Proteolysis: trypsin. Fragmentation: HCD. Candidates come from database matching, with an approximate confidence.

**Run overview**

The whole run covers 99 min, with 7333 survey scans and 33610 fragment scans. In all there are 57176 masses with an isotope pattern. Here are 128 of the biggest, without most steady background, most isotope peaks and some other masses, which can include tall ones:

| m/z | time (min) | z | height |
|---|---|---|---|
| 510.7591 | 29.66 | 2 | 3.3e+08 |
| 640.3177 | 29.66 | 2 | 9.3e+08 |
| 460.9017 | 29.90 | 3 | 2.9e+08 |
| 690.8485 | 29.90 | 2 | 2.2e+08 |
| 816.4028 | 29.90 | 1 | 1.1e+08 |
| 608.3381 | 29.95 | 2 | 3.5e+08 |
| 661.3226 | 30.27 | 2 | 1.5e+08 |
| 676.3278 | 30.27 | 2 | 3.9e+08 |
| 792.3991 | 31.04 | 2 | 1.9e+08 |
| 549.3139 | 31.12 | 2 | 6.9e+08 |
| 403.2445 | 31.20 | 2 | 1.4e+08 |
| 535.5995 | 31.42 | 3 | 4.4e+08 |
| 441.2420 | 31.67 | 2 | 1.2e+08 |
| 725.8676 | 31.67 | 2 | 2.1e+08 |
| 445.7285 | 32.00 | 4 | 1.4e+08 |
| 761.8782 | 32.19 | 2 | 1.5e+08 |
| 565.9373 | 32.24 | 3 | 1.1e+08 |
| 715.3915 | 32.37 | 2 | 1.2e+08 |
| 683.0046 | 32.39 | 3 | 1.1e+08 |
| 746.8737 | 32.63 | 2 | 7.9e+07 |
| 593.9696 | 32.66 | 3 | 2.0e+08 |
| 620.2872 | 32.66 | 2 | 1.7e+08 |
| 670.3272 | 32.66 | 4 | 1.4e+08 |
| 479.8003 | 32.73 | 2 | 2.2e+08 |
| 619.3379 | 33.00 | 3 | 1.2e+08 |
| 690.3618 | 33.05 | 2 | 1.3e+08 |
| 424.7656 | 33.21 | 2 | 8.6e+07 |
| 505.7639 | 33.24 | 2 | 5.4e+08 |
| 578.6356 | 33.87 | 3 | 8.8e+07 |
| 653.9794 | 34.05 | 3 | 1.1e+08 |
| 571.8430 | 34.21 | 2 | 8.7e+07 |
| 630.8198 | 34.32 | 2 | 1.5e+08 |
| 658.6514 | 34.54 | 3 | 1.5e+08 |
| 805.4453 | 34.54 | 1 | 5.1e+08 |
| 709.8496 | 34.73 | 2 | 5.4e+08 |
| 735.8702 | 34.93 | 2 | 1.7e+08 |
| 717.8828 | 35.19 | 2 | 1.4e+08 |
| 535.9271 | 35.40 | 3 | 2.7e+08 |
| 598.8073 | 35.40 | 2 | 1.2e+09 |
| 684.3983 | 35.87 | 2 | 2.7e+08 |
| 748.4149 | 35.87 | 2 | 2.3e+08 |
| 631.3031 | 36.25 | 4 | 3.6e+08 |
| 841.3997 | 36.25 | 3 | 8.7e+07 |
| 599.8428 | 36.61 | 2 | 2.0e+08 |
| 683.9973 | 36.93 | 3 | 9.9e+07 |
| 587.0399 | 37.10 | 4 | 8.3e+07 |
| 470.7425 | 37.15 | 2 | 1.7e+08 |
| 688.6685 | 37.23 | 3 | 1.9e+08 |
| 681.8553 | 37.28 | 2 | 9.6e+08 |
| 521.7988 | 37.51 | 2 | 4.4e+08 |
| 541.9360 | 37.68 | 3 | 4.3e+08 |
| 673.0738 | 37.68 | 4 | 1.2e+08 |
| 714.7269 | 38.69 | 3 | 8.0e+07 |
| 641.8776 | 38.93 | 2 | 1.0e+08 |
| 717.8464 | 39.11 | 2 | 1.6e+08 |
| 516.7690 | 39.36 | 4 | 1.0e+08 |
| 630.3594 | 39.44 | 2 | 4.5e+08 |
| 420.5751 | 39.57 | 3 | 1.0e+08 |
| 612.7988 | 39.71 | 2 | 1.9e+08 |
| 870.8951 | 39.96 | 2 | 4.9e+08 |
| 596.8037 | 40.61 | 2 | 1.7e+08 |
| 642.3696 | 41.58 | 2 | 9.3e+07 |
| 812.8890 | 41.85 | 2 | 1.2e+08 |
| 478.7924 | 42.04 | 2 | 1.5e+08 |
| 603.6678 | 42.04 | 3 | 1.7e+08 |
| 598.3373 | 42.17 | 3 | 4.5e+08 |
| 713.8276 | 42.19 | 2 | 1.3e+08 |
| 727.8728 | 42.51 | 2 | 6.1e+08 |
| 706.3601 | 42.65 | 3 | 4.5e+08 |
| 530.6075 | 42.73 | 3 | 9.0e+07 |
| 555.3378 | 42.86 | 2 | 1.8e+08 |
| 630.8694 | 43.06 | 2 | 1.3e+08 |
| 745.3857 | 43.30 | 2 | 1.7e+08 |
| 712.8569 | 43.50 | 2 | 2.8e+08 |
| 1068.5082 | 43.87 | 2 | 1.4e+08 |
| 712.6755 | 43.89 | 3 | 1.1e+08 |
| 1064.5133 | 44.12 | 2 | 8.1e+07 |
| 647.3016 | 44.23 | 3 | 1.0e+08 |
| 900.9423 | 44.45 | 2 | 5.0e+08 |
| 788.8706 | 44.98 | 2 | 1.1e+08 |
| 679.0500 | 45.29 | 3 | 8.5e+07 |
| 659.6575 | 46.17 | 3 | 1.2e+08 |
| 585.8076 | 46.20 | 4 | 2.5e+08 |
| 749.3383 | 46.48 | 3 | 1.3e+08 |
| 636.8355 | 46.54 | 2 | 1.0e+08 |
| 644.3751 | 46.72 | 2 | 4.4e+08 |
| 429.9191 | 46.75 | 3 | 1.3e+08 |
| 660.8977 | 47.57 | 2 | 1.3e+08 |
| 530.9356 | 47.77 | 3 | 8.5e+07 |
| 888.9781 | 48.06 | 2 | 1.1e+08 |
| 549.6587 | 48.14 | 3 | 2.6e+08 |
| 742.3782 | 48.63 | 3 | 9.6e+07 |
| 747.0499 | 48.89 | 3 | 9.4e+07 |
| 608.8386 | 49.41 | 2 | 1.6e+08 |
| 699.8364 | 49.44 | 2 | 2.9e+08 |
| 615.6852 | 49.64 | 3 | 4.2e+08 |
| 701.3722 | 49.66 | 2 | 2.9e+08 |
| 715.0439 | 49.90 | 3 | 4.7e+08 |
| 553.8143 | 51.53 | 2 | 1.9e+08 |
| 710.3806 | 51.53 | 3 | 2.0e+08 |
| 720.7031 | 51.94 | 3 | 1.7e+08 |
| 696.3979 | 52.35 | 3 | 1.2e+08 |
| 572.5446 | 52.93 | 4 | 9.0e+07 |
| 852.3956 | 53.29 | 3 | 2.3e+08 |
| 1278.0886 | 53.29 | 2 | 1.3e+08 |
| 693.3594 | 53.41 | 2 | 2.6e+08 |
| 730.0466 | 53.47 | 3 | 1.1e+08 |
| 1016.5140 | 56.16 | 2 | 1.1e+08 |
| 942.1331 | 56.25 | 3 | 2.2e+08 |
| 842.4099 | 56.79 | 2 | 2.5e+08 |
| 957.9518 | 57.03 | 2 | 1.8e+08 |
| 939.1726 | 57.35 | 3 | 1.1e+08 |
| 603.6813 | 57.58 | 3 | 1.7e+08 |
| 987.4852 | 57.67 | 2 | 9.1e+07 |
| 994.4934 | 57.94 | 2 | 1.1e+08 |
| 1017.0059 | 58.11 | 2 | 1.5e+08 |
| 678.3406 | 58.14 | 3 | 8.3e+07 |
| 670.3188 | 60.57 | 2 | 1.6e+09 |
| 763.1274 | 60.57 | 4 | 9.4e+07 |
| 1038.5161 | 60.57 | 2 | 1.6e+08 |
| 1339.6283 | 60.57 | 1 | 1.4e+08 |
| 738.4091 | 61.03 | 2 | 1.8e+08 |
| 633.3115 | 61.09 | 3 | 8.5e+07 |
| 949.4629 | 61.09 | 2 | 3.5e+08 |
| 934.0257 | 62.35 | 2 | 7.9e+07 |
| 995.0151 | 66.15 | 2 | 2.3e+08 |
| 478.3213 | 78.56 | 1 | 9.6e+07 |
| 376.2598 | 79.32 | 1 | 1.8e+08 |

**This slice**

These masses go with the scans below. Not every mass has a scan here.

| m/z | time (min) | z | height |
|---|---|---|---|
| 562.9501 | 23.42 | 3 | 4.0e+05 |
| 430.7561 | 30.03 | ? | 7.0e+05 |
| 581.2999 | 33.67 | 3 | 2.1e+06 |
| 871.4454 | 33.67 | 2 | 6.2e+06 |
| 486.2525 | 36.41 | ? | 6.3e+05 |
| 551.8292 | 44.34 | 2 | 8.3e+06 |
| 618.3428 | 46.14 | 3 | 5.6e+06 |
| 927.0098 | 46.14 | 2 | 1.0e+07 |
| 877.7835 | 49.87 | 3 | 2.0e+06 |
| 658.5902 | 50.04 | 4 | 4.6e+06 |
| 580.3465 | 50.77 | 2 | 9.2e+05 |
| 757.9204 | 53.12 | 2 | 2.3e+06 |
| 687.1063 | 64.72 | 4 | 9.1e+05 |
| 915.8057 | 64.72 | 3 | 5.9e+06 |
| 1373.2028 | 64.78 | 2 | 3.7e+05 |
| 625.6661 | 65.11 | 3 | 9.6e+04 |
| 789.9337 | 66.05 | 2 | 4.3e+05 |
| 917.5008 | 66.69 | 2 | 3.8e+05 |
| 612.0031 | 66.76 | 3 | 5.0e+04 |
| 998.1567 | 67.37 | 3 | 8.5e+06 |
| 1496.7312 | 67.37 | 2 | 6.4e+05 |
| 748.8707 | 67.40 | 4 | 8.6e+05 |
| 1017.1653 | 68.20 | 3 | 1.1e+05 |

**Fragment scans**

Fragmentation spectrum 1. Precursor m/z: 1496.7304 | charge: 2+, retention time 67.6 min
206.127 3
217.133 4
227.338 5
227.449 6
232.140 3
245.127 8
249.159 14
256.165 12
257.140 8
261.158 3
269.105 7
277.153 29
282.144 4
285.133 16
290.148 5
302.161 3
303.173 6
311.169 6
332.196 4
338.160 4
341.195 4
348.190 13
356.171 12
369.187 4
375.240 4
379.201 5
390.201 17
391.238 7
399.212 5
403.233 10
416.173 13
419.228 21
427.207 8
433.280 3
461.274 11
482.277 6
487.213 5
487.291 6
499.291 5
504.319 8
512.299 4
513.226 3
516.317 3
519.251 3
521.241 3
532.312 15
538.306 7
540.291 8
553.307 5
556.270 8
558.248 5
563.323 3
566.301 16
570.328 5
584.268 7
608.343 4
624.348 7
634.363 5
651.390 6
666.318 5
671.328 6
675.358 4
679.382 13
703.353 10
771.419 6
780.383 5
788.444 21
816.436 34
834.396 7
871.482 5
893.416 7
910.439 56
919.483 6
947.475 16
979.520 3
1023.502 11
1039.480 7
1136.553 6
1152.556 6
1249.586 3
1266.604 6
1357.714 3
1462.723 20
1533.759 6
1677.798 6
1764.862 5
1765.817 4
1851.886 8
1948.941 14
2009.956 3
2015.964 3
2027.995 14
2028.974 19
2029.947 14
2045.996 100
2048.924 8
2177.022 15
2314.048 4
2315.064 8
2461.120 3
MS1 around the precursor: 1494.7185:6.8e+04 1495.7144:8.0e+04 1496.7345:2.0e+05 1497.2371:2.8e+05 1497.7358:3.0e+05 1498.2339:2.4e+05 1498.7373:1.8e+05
Peak annotations:
  232.140 y2 +GR
  303.173 y3 +A
  519.251 y5 +ES
  666.318 y6 +F
  910.439 y8 +PF
  1039.480 y9 +E
  1152.556 y10 +L
  1266.604 y11 +N
  1462.723 y13 +PV
  1533.759 y14 +A
  1677.798 y16 +GS
  1764.862 y17 +S
  1851.886 y18 +S
  1948.941 y19 +P
  2045.996 y20 +P
  1023.502 y20++
  2177.022 y21 +M
  2461.120 y23 +FH
  277.153 b2 +LY
  461.274 b4 +IA
  532.312 b5 +A
  679.382 b6 +F
  816.436 b7 +H
  947.475 b8 +M
  893.416 y8-NH3
  1249.586 y11-NH3
  2027.995 y20-H2O
  2028.974 y20-NH3
  249.159 a2
  433.280 a4
  504.319 a5
  788.444 a7
  919.483 a8
  217.133 int(PF-CO)
  245.127 int(PF)
  256.165 int(IAA)
  257.140 int(FH-CO)
  269.105 int(HM)
  282.144 int(PPS)
  285.133 int(FH)
  290.148 int(AAF)
  311.169 int(PVN)
  348.190 int(YIA)
  356.171 int(AFH)
  403.233 int(IAAF)
  416.173 int(FHM)
  419.228 int(YIAA)
  427.207 int(AAFH)
  487.213 int(AFHM)
  513.226 int(FHMP)
  521.241 int(EPFF)
Possible identities:
* LYIAAFHMPPSSGSAPVNLEPFFESAGR | high

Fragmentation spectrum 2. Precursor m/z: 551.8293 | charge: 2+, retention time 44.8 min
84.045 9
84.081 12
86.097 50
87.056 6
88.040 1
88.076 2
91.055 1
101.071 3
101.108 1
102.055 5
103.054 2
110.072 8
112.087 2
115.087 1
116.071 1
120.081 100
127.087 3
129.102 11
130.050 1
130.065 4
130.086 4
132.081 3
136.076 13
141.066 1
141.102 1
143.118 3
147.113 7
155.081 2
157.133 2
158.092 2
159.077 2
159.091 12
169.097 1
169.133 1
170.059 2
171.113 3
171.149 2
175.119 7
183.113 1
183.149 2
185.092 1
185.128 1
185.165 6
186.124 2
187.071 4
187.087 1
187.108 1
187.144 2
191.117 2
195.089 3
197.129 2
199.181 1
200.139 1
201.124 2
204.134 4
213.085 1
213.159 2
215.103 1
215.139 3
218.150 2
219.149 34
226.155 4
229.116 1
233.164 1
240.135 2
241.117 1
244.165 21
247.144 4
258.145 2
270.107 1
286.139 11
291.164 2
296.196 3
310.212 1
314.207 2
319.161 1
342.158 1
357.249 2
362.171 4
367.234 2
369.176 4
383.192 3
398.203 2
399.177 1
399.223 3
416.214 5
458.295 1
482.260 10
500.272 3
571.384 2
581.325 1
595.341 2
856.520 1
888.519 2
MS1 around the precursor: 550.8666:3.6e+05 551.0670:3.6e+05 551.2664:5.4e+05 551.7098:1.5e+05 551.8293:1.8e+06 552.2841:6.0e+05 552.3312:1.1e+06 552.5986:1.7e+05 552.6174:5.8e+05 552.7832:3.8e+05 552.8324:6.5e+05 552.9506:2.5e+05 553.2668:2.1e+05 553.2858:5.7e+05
Peak annotations:
  147.113 y1 +K
  244.165 y2 +P
  357.249 y3 +I
  458.295 y4 +T
  571.384 y5 +L
  856.520 y8 +DAV
  247.144 b2 +FV
  362.171 b3 +D
  129.102 y1-H2O
  130.086 y1-NH3
  226.155 y2-H2O
  219.149 a2
  143.118 int(AV-CO)
  159.077 int(DA-CO)
  171.113 int(AV)
  185.165 int(VL-CO)
  187.071 int(DA)
  187.108 int(VD-CO)
  187.144 int(LT-CO)
  197.129 int(LT-H2O)
  213.159 int(VL)
  215.103 int(VD)
  215.139 int(LT)
  286.139 int(VDA)
  296.196 int(VLT-H2O)
  314.207 int(VLT)
  399.223 int(DAVL)
  84.081 imm K-NH3
  86.097 imm L/I
  88.040 imm D
  101.108 imm K
  120.081 imm F
Possible identities:
* FVDAVLTIPK | high

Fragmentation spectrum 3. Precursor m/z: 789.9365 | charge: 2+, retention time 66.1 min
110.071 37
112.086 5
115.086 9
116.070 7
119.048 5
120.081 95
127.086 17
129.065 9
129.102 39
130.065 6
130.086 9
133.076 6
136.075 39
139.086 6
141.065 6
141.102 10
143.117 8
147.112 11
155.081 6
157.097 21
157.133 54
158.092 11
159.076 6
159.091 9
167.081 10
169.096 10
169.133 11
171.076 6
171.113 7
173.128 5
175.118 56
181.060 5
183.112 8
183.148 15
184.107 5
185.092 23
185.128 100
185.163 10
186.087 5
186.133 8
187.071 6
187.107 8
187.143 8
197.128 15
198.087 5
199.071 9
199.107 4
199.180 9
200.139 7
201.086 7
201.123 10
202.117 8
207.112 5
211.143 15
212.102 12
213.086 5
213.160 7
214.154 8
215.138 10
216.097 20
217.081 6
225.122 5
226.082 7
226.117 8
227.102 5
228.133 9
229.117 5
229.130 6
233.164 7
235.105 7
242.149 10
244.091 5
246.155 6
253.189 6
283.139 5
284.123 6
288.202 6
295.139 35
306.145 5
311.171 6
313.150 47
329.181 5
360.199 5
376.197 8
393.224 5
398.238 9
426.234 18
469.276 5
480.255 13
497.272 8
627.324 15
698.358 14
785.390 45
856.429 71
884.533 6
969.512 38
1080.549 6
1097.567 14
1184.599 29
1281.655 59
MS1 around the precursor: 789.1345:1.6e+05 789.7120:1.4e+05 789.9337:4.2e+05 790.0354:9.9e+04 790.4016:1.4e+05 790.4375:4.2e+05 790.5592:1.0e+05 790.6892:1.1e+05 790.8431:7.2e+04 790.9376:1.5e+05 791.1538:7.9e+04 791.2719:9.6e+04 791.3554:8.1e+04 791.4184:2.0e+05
Peak annotations:
  175.118 y1 +R
  246.155 y2 +A
  393.224 y3 +F
  480.255 y4 +S
  627.324 y5 +F
  698.358 y6 +A
  785.390 y7 +S
  856.429 y8 +A
  969.512 y9 +L
  1097.567 y10 +Q
  1184.599 y11 +S
  1281.655 y12 +P
  185.128 b2 +IA
  158.092 y1-NH3
  229.130 y2-NH3
  376.197 y3-NH3
  1080.549 y10-NH3
  157.133 a2
  141.065 int(AS-H2O)
  157.097 int(PS-CO)
  159.076 int(AS)
  167.081 int(PS-H2O)
  183.148 int(LP-CO)
  185.092 int(PS)
  198.087 int(SQ-H2O)
  207.112 int(FS-CO)
  211.143 int(LP)
  214.154 int(QL-CO)
  216.097 int(SQ)
  235.105 int(FS)
  242.149 int(QL)
  295.139 int(PSQ-H2O)
  306.145 int(SAF)
  311.171 int(SQL-H2O)
  313.150 int(PSQ)
  329.181 int(SQL)
  426.234 int(LPSQ)
  497.272 int(PSQLA)
  112.086 imm R-NH3
  120.081 imm F
  186.133 b2 isotope
Possible identities:
* IALPSQLASAFSFAR | high

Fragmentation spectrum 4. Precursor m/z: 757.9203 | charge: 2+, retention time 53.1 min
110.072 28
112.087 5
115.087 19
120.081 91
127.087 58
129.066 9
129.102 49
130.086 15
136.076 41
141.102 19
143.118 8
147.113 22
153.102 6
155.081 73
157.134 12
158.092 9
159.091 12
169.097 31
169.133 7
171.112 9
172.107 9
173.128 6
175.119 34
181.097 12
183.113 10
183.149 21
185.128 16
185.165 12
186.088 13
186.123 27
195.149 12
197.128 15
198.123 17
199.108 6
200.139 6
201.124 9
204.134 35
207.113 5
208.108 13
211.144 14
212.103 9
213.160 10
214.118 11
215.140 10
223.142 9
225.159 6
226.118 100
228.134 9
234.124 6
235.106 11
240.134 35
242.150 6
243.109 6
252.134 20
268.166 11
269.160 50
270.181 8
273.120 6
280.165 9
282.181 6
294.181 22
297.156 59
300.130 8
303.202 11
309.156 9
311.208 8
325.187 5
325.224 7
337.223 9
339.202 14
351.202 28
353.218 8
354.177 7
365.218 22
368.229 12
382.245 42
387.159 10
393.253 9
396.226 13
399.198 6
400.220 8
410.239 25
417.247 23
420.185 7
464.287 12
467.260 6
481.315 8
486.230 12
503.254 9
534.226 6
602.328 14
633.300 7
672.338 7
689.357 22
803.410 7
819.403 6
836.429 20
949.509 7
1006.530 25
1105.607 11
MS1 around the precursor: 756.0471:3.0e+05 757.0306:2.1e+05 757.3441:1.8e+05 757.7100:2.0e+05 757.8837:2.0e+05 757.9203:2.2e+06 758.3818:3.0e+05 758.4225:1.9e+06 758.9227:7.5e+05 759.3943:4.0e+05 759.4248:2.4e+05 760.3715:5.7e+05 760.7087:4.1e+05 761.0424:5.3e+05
Peak annotations:
  147.113 y1 +K
  204.134 y2 +G
  303.202 y3 +V
  417.247 y4 +N
  602.328 y6 +GQ
  689.357 y7 +S
  836.429 y8 +F
  949.509 y9 +I
  1006.530 y10 +G
  1105.607 y11 +V
  155.081 b2 +GP
  226.118 b3 +A
  297.156 b4 +A
  410.239 b5 +L
  129.102 y1-H2O
  130.086 y1-NH3
  186.123 y2-H2O
  400.220 y4-NH3
  819.403 y8-NH3
  208.108 b3-H2O
  127.087 a2
  198.123 a3
  269.160 a4
  382.245 a5
  240.134 int(PAA)
  270.181 int(LVG)
  273.120 int(SGQ)
  300.130 int(GQN)
  353.218 int(PAAL)
  387.159 int(SGQN)
  399.198 int(GQNV)
  420.185 int(FSGQ)
  120.081 imm F
Possible identities:
* GPAALVGIFSGQNVGK | medium
* GPAALVGLFSGQNVGK | very low
The I/L forms fit the peaks equally well.

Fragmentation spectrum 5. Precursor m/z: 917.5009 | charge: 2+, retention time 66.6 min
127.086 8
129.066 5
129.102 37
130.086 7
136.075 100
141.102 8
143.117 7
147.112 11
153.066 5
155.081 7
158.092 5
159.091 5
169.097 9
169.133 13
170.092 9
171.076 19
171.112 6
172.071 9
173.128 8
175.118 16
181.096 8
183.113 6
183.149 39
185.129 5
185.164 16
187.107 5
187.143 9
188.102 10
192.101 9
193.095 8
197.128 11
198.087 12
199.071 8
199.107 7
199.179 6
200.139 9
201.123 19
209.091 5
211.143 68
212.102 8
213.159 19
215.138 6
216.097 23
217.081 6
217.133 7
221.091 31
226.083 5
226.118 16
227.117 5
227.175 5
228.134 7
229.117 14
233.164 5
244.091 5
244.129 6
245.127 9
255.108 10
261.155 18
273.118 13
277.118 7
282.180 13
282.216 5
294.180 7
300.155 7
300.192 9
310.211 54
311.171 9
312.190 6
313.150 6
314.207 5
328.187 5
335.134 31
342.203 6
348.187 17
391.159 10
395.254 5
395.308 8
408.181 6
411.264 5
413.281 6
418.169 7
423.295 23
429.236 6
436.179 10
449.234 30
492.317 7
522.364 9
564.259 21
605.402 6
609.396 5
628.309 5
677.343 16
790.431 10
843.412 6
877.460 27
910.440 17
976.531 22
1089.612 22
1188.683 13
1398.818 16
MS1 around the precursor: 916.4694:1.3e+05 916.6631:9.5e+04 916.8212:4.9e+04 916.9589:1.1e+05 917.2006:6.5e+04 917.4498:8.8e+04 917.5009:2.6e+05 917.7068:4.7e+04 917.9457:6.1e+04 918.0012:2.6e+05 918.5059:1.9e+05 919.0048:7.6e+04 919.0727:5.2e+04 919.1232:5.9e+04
Peak annotations:
  147.112 y1 +K
  261.155 y2 +N
  348.187 y3 +S
  449.234 y4 +T
  564.259 y5 +D
  677.343 y6 +L
  790.431 y7 +L
  877.460 y8 +S
  976.531 y9 +V
  1089.612 y10 +I
  1188.683 y11 +V
  1398.818 y13 +PL
  221.091 b2 +YG
  335.134 b3 +N
  436.179 b4 +T
  129.102 y1-H2O
  130.086 y1-NH3
  244.129 y2-NH3
  418.169 b4-H2O
  628.309 b6-H2O
  193.095 a2
  255.108 int(GNT-H2O)
  273.118 int(GNT)
  282.180 int(IVS-H2O)
  294.180 int(TPL-H2O)
  300.192 int(IVS)
  310.211 int(PLV)
  312.190 int(TPL)
  313.150 int(NTP)
  314.207 int(SLL)
  342.203 int(LLD)
  423.295 int(PLVI)
  429.236 int(SLLD)
  522.364 int(PLVIV)
  609.396 int(PLVIVS)
  136.075 imm Y
Possible identities:
* YGNTPLVIVSLLDTSNK | high

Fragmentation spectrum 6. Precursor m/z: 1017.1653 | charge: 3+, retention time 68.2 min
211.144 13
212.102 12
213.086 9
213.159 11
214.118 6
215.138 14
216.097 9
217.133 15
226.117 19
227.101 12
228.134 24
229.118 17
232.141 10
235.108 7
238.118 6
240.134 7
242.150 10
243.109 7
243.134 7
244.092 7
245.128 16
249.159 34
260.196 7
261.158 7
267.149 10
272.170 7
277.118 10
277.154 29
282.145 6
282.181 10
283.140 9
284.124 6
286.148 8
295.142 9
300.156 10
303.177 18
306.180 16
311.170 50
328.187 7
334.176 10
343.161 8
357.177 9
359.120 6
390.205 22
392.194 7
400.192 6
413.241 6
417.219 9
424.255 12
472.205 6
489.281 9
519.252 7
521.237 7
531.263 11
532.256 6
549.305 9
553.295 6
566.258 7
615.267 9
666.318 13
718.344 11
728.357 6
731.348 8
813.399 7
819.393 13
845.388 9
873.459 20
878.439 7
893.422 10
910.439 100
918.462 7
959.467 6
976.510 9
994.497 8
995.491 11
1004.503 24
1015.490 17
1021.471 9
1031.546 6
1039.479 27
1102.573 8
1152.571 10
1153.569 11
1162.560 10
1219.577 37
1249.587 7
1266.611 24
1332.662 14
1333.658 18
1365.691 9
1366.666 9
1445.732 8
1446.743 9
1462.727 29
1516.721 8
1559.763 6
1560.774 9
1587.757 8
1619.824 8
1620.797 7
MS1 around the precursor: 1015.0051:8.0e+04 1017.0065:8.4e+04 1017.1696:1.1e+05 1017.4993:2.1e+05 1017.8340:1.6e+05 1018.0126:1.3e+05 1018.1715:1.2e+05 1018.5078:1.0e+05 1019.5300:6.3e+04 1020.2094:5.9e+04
Against scan 1, the neutral mass is about 57.03 Da heavier. Recurring here: scan 1's y3, y5, y6, y8, y9, y10, y11 and y13. Moved by the same mass: scan 1's b7 to 873.459, b8 to 1004.503.
Peak annotations:
  232.141 y2 +GR
  303.177 y3 +A
  390.205 y4 +S
  519.252 y5 +E
  666.318 y6 +F
  910.439 y8 +PF
  1039.479 y9 +E
  1152.571 y10 +L
  1266.611 y11 +N
  1462.727 y13 +PV
  1620.797 y15 +SA
  277.154 b2 +LY
  873.459 b7
  1004.503 b8 +M
  1516.721 b14
  1587.757 b15 +A
  286.148 y3-NH3
  893.422 y8-NH3
  1021.471 y9-H2O
  1249.587 y11-NH3
  249.159 a2
  976.510 a8
  1559.763 a15
  216.097 int(GSA)
  282.145 int(PPS)
  311.170 int(PVN)
  357.177 int(NLE)
  392.194 int(PFF)
  424.255 int(PVNL)
  521.237 int(EPFF)
  553.295 int(PVNLE)
  1153.569 y10 isotope
  1560.774 a15 isotope
Possible identities:
* LYIAAFH(+57.02)MPPSSGSAPVNLEPFFESAGR | low
* (+57.02)-LYIAAFHMPPSSGSAPVNLEPFFESAGR | very low
These differ only in where the modification sits.

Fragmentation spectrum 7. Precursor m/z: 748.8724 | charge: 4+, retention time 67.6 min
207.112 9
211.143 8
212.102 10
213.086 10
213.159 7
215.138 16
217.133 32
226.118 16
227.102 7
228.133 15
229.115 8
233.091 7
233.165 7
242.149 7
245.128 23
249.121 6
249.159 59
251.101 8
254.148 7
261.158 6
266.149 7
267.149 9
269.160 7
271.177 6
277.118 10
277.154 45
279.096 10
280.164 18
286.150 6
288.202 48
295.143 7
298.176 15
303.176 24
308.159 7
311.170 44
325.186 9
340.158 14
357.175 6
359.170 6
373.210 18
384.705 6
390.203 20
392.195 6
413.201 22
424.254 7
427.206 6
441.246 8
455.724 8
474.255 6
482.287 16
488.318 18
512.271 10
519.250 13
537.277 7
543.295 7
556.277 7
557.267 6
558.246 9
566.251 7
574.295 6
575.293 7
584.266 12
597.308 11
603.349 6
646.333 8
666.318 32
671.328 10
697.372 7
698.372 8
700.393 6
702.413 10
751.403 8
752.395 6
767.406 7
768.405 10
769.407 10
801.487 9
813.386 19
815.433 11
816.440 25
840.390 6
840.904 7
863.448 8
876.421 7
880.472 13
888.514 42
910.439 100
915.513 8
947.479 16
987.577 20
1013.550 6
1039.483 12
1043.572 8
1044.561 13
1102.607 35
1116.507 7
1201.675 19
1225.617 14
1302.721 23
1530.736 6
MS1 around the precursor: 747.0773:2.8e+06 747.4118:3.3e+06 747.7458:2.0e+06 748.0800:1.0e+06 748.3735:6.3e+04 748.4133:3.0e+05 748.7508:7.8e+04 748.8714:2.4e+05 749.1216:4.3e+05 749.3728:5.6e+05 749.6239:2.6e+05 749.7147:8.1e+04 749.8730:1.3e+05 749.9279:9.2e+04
Same neutral mass as scan 1, in a different charge state and at about the same time. The peaks in common include that scan's b2, b7, b8, y3, y5, y6, y8 and y9.
Peak annotations:
  303.176 y3 +AGR
  519.250 y5 +ES
  666.318 y6 +F
  813.386 y7 +F
  910.439 y8 +P
  455.724 y8++
  1039.483 y9 +E
  277.154 b2 +LY
  816.440 b7
  947.479 b8 +M
  1530.736 b15
  286.150 y3-NH3
  249.159 a2
  311.170 int(PVN)
  357.175 int(NLE)
  392.195 int(PFF)
  424.254 int(PVNL)
  427.206 int(AAFH)
Possible identities:
* LYIAAFHMPPSSGSAPVNLEPFFESAGR | fairly high

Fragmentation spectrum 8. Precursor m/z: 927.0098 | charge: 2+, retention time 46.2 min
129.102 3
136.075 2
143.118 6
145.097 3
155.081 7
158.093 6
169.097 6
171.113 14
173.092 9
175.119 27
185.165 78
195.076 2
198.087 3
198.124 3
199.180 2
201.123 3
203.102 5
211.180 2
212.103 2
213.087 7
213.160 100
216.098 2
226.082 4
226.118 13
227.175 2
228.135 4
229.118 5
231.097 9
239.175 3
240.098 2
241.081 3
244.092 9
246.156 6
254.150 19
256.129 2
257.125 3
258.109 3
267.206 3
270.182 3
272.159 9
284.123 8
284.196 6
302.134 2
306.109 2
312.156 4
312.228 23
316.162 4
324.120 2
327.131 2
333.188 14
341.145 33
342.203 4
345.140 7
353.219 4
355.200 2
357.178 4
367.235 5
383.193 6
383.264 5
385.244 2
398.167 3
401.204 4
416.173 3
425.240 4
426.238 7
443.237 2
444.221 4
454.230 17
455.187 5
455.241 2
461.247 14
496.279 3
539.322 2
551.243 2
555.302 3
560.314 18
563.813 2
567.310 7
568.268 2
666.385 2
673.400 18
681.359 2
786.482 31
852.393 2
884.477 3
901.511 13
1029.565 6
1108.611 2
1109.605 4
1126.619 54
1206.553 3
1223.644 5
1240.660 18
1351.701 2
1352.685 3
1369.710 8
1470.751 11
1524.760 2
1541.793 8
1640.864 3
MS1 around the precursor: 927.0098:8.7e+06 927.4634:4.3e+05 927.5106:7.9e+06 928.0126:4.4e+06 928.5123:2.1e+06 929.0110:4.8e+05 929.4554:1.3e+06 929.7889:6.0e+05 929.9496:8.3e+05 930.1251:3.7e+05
Peak annotations:
  175.119 y1 +R
  246.156 y2 +A
  333.188 y3 +S
  461.247 y4 +Q
  560.314 y5 +V
  673.400 y6 +I
  786.482 y7 +I
  901.511 y8 +D
  1029.565 y9 +Q
  1126.619 y10 +P
  563.813 y10++
  1240.660 y11 +N
  1369.710 y12 +E
  1470.751 y13 +T
  1541.793 y14 +A
  1640.864 y15 +V
  213.160 b2 +VI
  312.228 b3 +V
  383.264 b4 +A
  158.093 y1-NH3
  316.162 y3-NH3
  443.237 y4-H2O
  444.221 y4-NH3
  884.477 y8-NH3
  1108.611 y10-H2O
  555.302 y10-NH3++
  1223.644 y11-NH3
  1351.701 y12-H2O
  1352.685 y12-NH3
  1524.760 y14-NH3
  185.165 a2
  143.118 int(VA-CO)
  145.097 int(AT-CO)
  155.081 int(AT-H2O)
  171.113 int(VA)
  173.092 int(AT)
  198.087 int(QS-H2O)
  198.124 int(PQ-CO)
  199.180 int(II-CO)
  201.123 int(DI-CO)
  203.102 int(TE-CO)
  212.103 int(NP)
  213.087 int(TE-H2O)
  216.098 int(QS)
  226.082 int(EN-H2O)
  226.118 int(PQ)
  227.175 int(II)
  228.135 int(VQ)
  229.118 int(DI)
  231.097 int(TE)
  244.092 int(EN)
  254.150 int(VAT-H2O)
  272.159 int(VAT)
  284.123 int(ATE-H2O)
  284.196 int(IVA)
  302.134 int(ATE)
  327.131 int(TEN-H2O)
  341.145 int(ENP)
  342.203 int(DII)
  345.140 int(TEN)
  357.178 int(QDI)
  385.244 int(IVAT)
  401.204 int(VATE)
  454.230 int(PQDI)
  455.187 int(NPQD)
  567.310 int(PQDII)
  666.385 int(PQDIIV)
Possible identities:
* VIVATENPQDIIVQSAR | high

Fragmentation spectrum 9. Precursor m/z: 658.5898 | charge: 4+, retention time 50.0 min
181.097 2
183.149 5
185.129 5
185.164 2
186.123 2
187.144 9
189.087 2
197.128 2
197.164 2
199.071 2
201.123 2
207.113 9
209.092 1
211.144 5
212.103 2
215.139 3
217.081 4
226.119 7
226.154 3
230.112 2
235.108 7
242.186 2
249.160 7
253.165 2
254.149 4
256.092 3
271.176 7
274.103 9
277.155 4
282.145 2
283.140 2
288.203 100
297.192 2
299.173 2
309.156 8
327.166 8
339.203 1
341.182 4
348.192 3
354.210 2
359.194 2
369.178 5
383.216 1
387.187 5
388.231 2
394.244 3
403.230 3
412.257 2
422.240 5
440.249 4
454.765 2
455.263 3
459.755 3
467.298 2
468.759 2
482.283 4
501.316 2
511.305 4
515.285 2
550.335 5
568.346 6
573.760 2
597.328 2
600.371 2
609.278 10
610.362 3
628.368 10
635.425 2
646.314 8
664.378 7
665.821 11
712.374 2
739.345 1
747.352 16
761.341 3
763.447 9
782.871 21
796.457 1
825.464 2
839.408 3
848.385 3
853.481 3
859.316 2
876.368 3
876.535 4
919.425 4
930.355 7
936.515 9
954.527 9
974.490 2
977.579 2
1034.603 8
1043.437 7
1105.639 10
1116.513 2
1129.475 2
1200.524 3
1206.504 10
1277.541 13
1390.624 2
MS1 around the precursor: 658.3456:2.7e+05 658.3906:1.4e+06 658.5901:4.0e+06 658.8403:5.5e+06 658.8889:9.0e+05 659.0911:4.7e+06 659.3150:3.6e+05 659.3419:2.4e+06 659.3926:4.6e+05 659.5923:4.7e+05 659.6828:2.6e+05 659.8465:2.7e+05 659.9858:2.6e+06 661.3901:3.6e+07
Peak annotations:
  288.203 y2 +LR
  403.230 y3 +D
  646.314 y5 +NE
  761.341 y6 +D
  876.368 y7 +D
  573.760 y9++ +NR
  609.278 y10++ +A
  665.821 y11++ +L
  747.352 y12++ +Y
  782.871 y13++ +A
  839.408 y14++ +I
  274.103 b3 +GDT
  387.187 b4 +I
  515.285 b5 +K
  628.368 b6 +L
  796.457 b8 +PA
  853.481 b9 +G
  954.527 b10 +T
  271.176 y2-NH3
  1200.524 y10-NH3
  256.092 b3-H2O
  369.178 b4-H2O
  354.210 b7-H2O++
  936.515 b10-H2O
  468.759 b10-H2O++
  359.194 a4
  600.371 a6
  183.149 int(LP-CO)
  185.129 int(IA)
  187.144 int(TI-CO)
  189.087 int(DT-CO)
  197.128 int(TI-H2O)
  199.071 int(DT-H2O)
  207.113 int(AY-CO)
  211.144 int(LP)
  212.103 int(AGT-H2O)
  215.139 int(TI)
  217.081 int(DT)
  226.119 int(PAG)
  230.112 int(AGT)
  235.108 int(AY)
  242.186 int(IK)
  249.160 int(YL-CO)
  277.155 int(YL)
  299.173 int(LAN)
  327.166 int(PAGT)
  339.203 int(LPAG)
  348.192 int(IAY)
  440.249 int(PAGTI)
Possible identities:
* GDTIKLPAGTIAYLANRDDNEDLR | high

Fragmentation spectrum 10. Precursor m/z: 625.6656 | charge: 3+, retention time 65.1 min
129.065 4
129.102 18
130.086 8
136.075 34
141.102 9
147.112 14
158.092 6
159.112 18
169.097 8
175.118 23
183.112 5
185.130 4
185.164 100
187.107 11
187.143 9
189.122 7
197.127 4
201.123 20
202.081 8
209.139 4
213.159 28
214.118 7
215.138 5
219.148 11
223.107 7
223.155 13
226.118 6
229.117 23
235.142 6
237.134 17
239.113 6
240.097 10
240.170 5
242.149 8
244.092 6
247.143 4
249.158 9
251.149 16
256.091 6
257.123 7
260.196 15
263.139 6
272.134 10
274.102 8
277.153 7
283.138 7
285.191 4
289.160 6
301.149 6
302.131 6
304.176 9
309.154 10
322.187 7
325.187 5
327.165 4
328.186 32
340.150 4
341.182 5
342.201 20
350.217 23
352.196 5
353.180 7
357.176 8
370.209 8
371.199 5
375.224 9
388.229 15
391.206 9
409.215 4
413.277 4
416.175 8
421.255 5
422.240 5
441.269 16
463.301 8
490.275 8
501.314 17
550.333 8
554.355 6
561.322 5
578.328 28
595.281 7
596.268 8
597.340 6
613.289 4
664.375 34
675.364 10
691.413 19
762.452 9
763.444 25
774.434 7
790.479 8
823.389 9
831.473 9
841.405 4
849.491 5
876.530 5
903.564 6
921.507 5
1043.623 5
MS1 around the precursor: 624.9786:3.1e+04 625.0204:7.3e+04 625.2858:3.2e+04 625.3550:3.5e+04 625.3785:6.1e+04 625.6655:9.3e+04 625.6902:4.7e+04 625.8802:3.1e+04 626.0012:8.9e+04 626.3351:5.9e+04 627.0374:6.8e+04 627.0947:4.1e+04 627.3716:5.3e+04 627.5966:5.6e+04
Peak annotations:
  147.112 y1 +K
  260.196 y2 +L
  375.224 y3 +D
  561.322 y5 +SV
  675.364 y6 +N
  774.434 y7 +V
  921.507 y8 +F
  257.123 b2 +QQ
  370.209 b3 +L
  613.289 b5 +QD
  841.405 b7 +LD
  129.102 y1-H2O
  130.086 y1-NH3
  239.113 b2-H2O
  240.097 b2-NH3
  352.196 b3-H2O
  353.180 b3-NH3
  595.281 b5-H2O
  596.268 b5-NH3
  823.389 b7-H2O
Possible identities:
* QQLQDLDLFVNSVDLK | low
* QQLQDLDIFVNSVDIK | low
The I/L forms fit the peaks equally well.

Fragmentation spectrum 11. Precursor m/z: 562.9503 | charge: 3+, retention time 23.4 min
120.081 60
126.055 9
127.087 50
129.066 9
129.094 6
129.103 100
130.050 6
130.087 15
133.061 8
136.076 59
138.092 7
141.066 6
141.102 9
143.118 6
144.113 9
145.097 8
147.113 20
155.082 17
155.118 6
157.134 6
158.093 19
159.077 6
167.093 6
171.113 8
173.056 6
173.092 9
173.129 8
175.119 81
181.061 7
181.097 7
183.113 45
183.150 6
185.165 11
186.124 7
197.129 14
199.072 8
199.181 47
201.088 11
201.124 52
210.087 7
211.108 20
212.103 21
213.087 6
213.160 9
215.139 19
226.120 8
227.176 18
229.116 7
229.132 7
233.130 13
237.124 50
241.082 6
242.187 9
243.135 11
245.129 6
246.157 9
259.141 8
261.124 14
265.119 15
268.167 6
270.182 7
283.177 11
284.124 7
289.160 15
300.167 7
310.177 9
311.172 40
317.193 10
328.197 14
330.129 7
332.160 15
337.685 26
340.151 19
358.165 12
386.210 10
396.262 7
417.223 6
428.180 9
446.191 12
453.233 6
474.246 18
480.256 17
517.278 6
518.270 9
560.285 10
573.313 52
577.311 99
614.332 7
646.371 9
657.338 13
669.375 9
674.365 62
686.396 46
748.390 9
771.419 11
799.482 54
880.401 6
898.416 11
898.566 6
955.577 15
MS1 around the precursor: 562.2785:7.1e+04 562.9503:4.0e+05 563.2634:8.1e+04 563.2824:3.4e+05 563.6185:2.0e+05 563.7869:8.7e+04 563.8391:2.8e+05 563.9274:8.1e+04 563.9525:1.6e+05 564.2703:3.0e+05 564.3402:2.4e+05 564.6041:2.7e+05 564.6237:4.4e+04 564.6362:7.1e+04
Peak annotations:
  175.119 y1 +R
  246.157 y2 +A
  317.193 y3 +A
  480.256 y4 +Y
  577.311 y5 +P
  289.160 y5++
  674.365 y6 +P
  337.685 y6++
  771.419 y7 +P
  386.210 y7++
  229.116 b2 +EV
  358.165 b3 +E
  158.093 y1-NH3
  229.132 y2-NH3
  300.167 y3-NH3
  560.285 y5-NH3
  657.338 y6-NH3
  211.108 b2-H2O
  340.151 b3-H2O
  453.233 b4-H2O
  898.416 b8-H2O
  201.124 a2
  332.160 int(PYA)
  446.191 int(KN(+0.98)DS)
  136.076 imm Y
Possible identities:
* EVELKN(+0.98)DSPPPYAAR | fairly high

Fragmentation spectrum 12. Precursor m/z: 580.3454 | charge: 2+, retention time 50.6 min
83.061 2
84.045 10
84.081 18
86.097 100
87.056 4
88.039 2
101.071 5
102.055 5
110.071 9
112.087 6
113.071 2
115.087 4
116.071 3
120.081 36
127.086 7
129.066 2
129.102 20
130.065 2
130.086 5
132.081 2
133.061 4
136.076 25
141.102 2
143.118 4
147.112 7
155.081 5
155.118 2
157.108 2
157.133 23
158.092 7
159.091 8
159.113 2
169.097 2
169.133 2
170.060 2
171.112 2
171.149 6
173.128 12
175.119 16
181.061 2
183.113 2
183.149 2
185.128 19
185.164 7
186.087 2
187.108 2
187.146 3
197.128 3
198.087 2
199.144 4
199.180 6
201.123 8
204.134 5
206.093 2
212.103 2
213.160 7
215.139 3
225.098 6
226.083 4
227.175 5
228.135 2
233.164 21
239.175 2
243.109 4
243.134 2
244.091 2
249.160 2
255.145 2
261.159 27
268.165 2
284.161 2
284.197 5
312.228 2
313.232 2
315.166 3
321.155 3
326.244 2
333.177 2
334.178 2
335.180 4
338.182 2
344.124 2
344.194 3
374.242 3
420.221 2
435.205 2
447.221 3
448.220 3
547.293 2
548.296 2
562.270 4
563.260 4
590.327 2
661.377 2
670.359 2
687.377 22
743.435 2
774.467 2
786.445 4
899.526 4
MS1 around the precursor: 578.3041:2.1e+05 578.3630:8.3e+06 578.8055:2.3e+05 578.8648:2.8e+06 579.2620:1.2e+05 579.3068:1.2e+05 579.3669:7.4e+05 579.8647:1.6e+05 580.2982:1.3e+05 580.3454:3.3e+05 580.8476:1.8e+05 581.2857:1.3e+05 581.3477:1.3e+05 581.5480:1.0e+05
Peak annotations:
  175.119 y1 +R
  420.221 y4 +TSG
  590.327 y6 +GL
  687.377 y7 +P
  344.194 y7++
  786.445 y8 +V
  899.526 y9 +I
  261.159 b2 +FL
  374.242 b3 +I
  157.108 y1-H2O
  158.092 y1-NH3
  670.359 y7-NH3
  233.164 a2
  268.165 int(PGL)
  326.244 int(LIV)
  86.097 imm L/I
  112.087 imm R-NH3
  120.081 imm F
Possible identities:
* FLIVPGLTSGR | high

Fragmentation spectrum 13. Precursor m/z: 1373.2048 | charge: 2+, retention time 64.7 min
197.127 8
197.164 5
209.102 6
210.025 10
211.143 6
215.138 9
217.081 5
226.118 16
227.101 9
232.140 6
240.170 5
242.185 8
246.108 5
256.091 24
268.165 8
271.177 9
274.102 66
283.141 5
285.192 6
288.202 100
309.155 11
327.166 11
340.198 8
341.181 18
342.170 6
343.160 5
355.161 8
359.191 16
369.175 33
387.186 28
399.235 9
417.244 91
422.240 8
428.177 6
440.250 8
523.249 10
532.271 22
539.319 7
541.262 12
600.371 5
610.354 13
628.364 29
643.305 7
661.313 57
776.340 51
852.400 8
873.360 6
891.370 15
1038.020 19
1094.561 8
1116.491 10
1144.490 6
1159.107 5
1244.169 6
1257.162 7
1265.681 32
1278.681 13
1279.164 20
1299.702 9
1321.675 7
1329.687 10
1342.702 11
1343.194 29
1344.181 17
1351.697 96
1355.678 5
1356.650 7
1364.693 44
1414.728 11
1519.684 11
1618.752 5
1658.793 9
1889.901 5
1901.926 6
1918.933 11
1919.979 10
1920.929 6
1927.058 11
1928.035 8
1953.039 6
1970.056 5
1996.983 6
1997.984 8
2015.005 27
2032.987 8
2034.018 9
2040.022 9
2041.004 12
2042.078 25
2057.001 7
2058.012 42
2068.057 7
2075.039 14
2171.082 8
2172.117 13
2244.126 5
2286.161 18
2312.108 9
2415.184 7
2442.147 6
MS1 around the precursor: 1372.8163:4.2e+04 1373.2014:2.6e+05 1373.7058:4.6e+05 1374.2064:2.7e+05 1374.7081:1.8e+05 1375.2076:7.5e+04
Peak annotations:
  288.202 y2 +LR
  417.244 y3 +E
  532.271 y4 +D
  661.313 y5 +E
  776.340 y6 +D
  891.370 y7 +D
  2075.039 y18
  1038.020 y18++
  1094.561 y19++ +L
  274.102 b3 +GDT
  387.186 b4 +I
  1970.056 b18
  271.177 y2-NH3
  399.235 y3-H2O
  643.305 y5-H2O
  873.360 y7-H2O
  1144.490 y9-NH3
  1519.684 y12-NH3
  1618.752 y13-NH3
  1889.901 y16-NH3
  2058.012 y18-NH3
  2171.082 y19-NH3
  256.091 b3-H2O
  369.175 b4-H2O
  541.262 b5-NH3
  1953.039 b18-NH3
  2068.057 b19-NH3
  246.108 a3
  359.191 a4
  1364.693 prec-NH3++
  197.127 int(TI-H2O)
  211.143 int(LP)
  215.138 int(TI)
  217.081 int(DT)
  226.118 int(PAG)
  285.192 int(IK(+43.01))
  327.166 int(PAGT)
  440.250 int(PAGTI)
  539.319 int(PAGTIV)
Possible identities:
* GDTIK(+43.01)LPAGTIVYLVNRDDEDELR | low

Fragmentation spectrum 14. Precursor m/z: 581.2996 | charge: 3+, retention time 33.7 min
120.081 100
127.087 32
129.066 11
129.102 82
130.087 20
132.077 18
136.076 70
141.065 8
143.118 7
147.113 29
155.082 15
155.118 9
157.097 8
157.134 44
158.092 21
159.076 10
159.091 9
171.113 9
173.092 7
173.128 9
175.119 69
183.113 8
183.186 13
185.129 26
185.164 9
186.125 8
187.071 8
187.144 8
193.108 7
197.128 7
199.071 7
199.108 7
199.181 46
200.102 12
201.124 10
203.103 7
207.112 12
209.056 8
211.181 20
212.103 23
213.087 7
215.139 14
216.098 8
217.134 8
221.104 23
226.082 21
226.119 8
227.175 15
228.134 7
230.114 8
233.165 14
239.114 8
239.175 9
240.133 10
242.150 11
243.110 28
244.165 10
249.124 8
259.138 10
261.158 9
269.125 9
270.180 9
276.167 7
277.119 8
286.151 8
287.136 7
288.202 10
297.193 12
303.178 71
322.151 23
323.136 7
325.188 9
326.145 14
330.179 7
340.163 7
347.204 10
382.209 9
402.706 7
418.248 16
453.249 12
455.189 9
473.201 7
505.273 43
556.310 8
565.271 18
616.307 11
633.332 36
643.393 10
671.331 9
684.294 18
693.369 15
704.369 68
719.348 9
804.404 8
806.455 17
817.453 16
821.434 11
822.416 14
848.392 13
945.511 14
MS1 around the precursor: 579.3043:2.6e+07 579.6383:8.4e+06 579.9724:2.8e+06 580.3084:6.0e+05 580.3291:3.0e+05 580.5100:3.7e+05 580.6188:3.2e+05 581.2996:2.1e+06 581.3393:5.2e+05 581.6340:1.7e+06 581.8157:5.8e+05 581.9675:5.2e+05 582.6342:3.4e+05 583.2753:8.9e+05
Peak annotations:
  175.119 y1 +R
  276.167 y2 +T
  347.204 y3 +A
  505.273 y5 +SA
  633.332 y6 +Q
  704.369 y7 +A
  817.453 y8 +I
  945.511 y10 +GA
  243.110 b2 +NQ
  473.201 b4 +TE
  684.294 b7 +PGG
  158.092 y1-NH3
  259.138 y2-NH3
  330.179 y3-NH3
  616.307 y6-NH3
  226.082 b2-NH3
  326.145 b3-H2O
  455.189 b4-H2O
  212.103 int(PGG)
  228.134 int(GGL)
  230.114 int(SAA)
  242.150 int(LGA)
  269.125 int(AQS-H2O)
  287.136 int(AQS)
  325.188 int(PGGL)
  382.209 int(PGGLG)
  453.249 int(PGGLGA)
Possible identities:
* NQTEPGGLGAIAQSAATR | high

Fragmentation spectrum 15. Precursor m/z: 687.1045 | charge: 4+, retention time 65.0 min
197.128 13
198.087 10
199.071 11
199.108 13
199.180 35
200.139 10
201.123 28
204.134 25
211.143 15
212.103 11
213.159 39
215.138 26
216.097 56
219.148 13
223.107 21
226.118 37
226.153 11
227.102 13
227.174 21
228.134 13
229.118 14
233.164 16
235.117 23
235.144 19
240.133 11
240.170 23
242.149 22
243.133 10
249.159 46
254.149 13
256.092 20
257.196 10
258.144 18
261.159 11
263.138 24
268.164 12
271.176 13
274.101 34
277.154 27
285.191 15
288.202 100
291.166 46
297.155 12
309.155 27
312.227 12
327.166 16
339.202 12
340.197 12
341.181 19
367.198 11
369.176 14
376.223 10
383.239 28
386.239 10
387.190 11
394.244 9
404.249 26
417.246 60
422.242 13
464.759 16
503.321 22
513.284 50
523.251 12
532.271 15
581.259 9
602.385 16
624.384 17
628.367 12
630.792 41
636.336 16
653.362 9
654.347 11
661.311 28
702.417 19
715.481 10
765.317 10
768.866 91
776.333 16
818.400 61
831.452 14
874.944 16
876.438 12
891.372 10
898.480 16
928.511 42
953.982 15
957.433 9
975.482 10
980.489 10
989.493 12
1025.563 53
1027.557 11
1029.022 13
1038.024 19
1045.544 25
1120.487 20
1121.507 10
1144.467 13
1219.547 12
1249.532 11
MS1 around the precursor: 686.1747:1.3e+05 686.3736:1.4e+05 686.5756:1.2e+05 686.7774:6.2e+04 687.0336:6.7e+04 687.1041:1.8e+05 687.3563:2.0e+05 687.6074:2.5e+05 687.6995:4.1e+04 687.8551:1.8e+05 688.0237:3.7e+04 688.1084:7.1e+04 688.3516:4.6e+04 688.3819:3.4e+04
Peak annotations:
  288.202 y2 +LR
  417.246 y3 +E
  532.271 y4 +D
  661.311 y5 +E
  776.333 y6 +D
  891.372 y7 +D
  581.259 y9++ +NR
  630.792 y10++ +V
  768.866 y12++ +YL
  818.400 y13++ +V
  874.944 y14++ +I
  953.982 y16++ +GT
  989.493 y17++ +A
  1038.024 y18++ +P
  274.101 b3 +GDT
  387.190 b4 +I
  271.176 y2-NH3
  1144.467 y9-NH3
  1029.022 y18-H2O++
  256.092 b3-H2O
  369.176 b4-H2O
  653.362 b6-H2O
  654.347 b6-NH3
  980.489 b10-NH3
  226.118 int(PAG)
  327.166 int(PAGT)
  339.202 int(LPAG)
  376.223 int(IVY)
  386.239 int(TIK(+43.01))
Possible identities:
* GDTIK(+43.01)LPAGTIVYLVNRDDEDELR | fairly high

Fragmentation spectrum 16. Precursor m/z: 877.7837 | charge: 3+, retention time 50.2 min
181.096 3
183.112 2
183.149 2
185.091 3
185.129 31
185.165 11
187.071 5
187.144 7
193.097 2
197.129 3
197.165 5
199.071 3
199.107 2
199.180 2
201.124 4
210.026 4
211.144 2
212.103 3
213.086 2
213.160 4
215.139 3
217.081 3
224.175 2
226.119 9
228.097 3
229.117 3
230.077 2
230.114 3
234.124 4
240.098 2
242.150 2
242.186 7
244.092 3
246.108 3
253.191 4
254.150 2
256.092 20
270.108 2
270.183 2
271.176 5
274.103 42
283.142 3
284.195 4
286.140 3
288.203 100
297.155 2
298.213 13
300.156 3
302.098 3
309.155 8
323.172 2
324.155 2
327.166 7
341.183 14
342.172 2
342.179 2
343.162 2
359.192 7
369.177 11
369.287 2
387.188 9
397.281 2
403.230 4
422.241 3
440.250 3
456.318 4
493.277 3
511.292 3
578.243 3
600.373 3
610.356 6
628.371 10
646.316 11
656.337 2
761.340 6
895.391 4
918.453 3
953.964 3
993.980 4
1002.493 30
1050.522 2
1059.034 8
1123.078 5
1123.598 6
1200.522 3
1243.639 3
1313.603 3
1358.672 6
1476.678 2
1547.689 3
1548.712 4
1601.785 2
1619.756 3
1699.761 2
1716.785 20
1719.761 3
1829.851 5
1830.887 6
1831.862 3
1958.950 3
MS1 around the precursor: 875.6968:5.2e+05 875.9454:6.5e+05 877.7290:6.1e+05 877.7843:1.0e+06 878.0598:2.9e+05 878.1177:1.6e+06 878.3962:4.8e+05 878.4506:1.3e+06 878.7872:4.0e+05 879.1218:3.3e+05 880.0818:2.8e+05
Same neutral mass as scan 9, in a different charge state and at about the same time. Recurring here: scan 9's b3, b4, b6, y2, y3, y5 and y6.
Peak annotations:
  288.203 y2 +LR
  403.230 y3 +D
  646.316 y5 +NE
  761.340 y6 +D
  918.453 y16++
  953.964 y17++ +A
  1002.493 y18++ +P
  1059.034 y19++ +L
  1123.078 y20++ +K
  274.103 b3 +GDT
  387.188 b4 +I
  628.371 b6 +KL
  271.176 y2-NH3
  1200.522 y10-NH3
  1313.603 y11-NH3
  1476.678 y12-NH3
  993.980 y18-NH3++
  256.092 b3-H2O
  369.177 b4-H2O
  610.356 b6-H2O
  246.108 a3
  359.192 a4
  600.373 a6
  183.149 int(LP-CO)
  185.129 int(IA)
  187.144 int(TI-CO)
  197.129 int(TI-H2O)
  199.071 int(DT-H2O)
  201.124 int(DL-CO)
  211.144 int(LP)
  212.103 int(AGT-H2O)
  215.139 int(TI)
  217.081 int(DT)
  226.119 int(PAG)
  229.117 int(DL)
  230.077 int(DN)
  230.114 int(AGT)
  242.186 int(IK)
  244.092 int(NE)
  327.166 int(PAGT)
  440.250 int(PAGTI)
  456.318 int(TIKL)
Possible identities:
* GDTIKLPAGTIAYLANRDDNEDLR | fairly high

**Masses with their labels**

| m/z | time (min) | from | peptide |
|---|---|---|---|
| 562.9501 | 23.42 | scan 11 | EVELKN(+0.98)DSPPPYAAR |
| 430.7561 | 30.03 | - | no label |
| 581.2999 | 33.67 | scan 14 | NQTEPGGLGAIAQSAATR |
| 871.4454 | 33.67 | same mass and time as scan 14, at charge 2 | NQTEPGGLGAIAQSAATR |
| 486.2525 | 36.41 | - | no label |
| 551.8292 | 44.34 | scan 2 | FVDAVLTIPK |
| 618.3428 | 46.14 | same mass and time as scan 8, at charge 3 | VIVATENPQDIIVQSAR |
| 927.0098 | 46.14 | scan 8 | VIVATENPQDIIVQSAR |
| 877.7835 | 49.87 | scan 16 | GDTIKLPAGTIAYLANRDDNEDLR |
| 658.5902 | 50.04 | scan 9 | GDTIKLPAGTIAYLANRDDNEDLR |
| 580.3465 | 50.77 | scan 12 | FLIVPGLTSGR |
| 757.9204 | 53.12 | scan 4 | GPAALVGIFSGQNVGK (I or L uncertain) |
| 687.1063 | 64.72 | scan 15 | GDTIK(+43.01)LPAGTIVYLVNRDDEDELR |
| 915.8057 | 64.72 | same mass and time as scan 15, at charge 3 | GDTIK(+43.01)LPAGTIVYLVNRDDEDELR |
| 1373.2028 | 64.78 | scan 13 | GDTIK(+43.01)LPAGTIVYLVNRDDEDELR (only a guess) |
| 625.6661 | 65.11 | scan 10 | QQLQDLDLFVNSVDLK (I or L uncertain) |
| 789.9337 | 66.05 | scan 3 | IALPSQLASAFSFAR |
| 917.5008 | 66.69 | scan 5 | YGNTPLVIVSLLDTSNK |
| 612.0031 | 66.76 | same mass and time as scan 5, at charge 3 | YGNTPLVIVSLLDTSNK |
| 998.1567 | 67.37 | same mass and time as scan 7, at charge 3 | LYIAAFHMPPSSGSAPVNLEPFFESAGR |
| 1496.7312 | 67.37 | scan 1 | LYIAAFHMPPSSGSAPVNLEPFFESAGR |
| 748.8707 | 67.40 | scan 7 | LYIAAFHMPPSSGSAPVNLEPFFESAGR |
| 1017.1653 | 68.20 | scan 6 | LYIAAFH(+57.02)MPPSSGSAPVNLEPFFESAGR (uncertain) |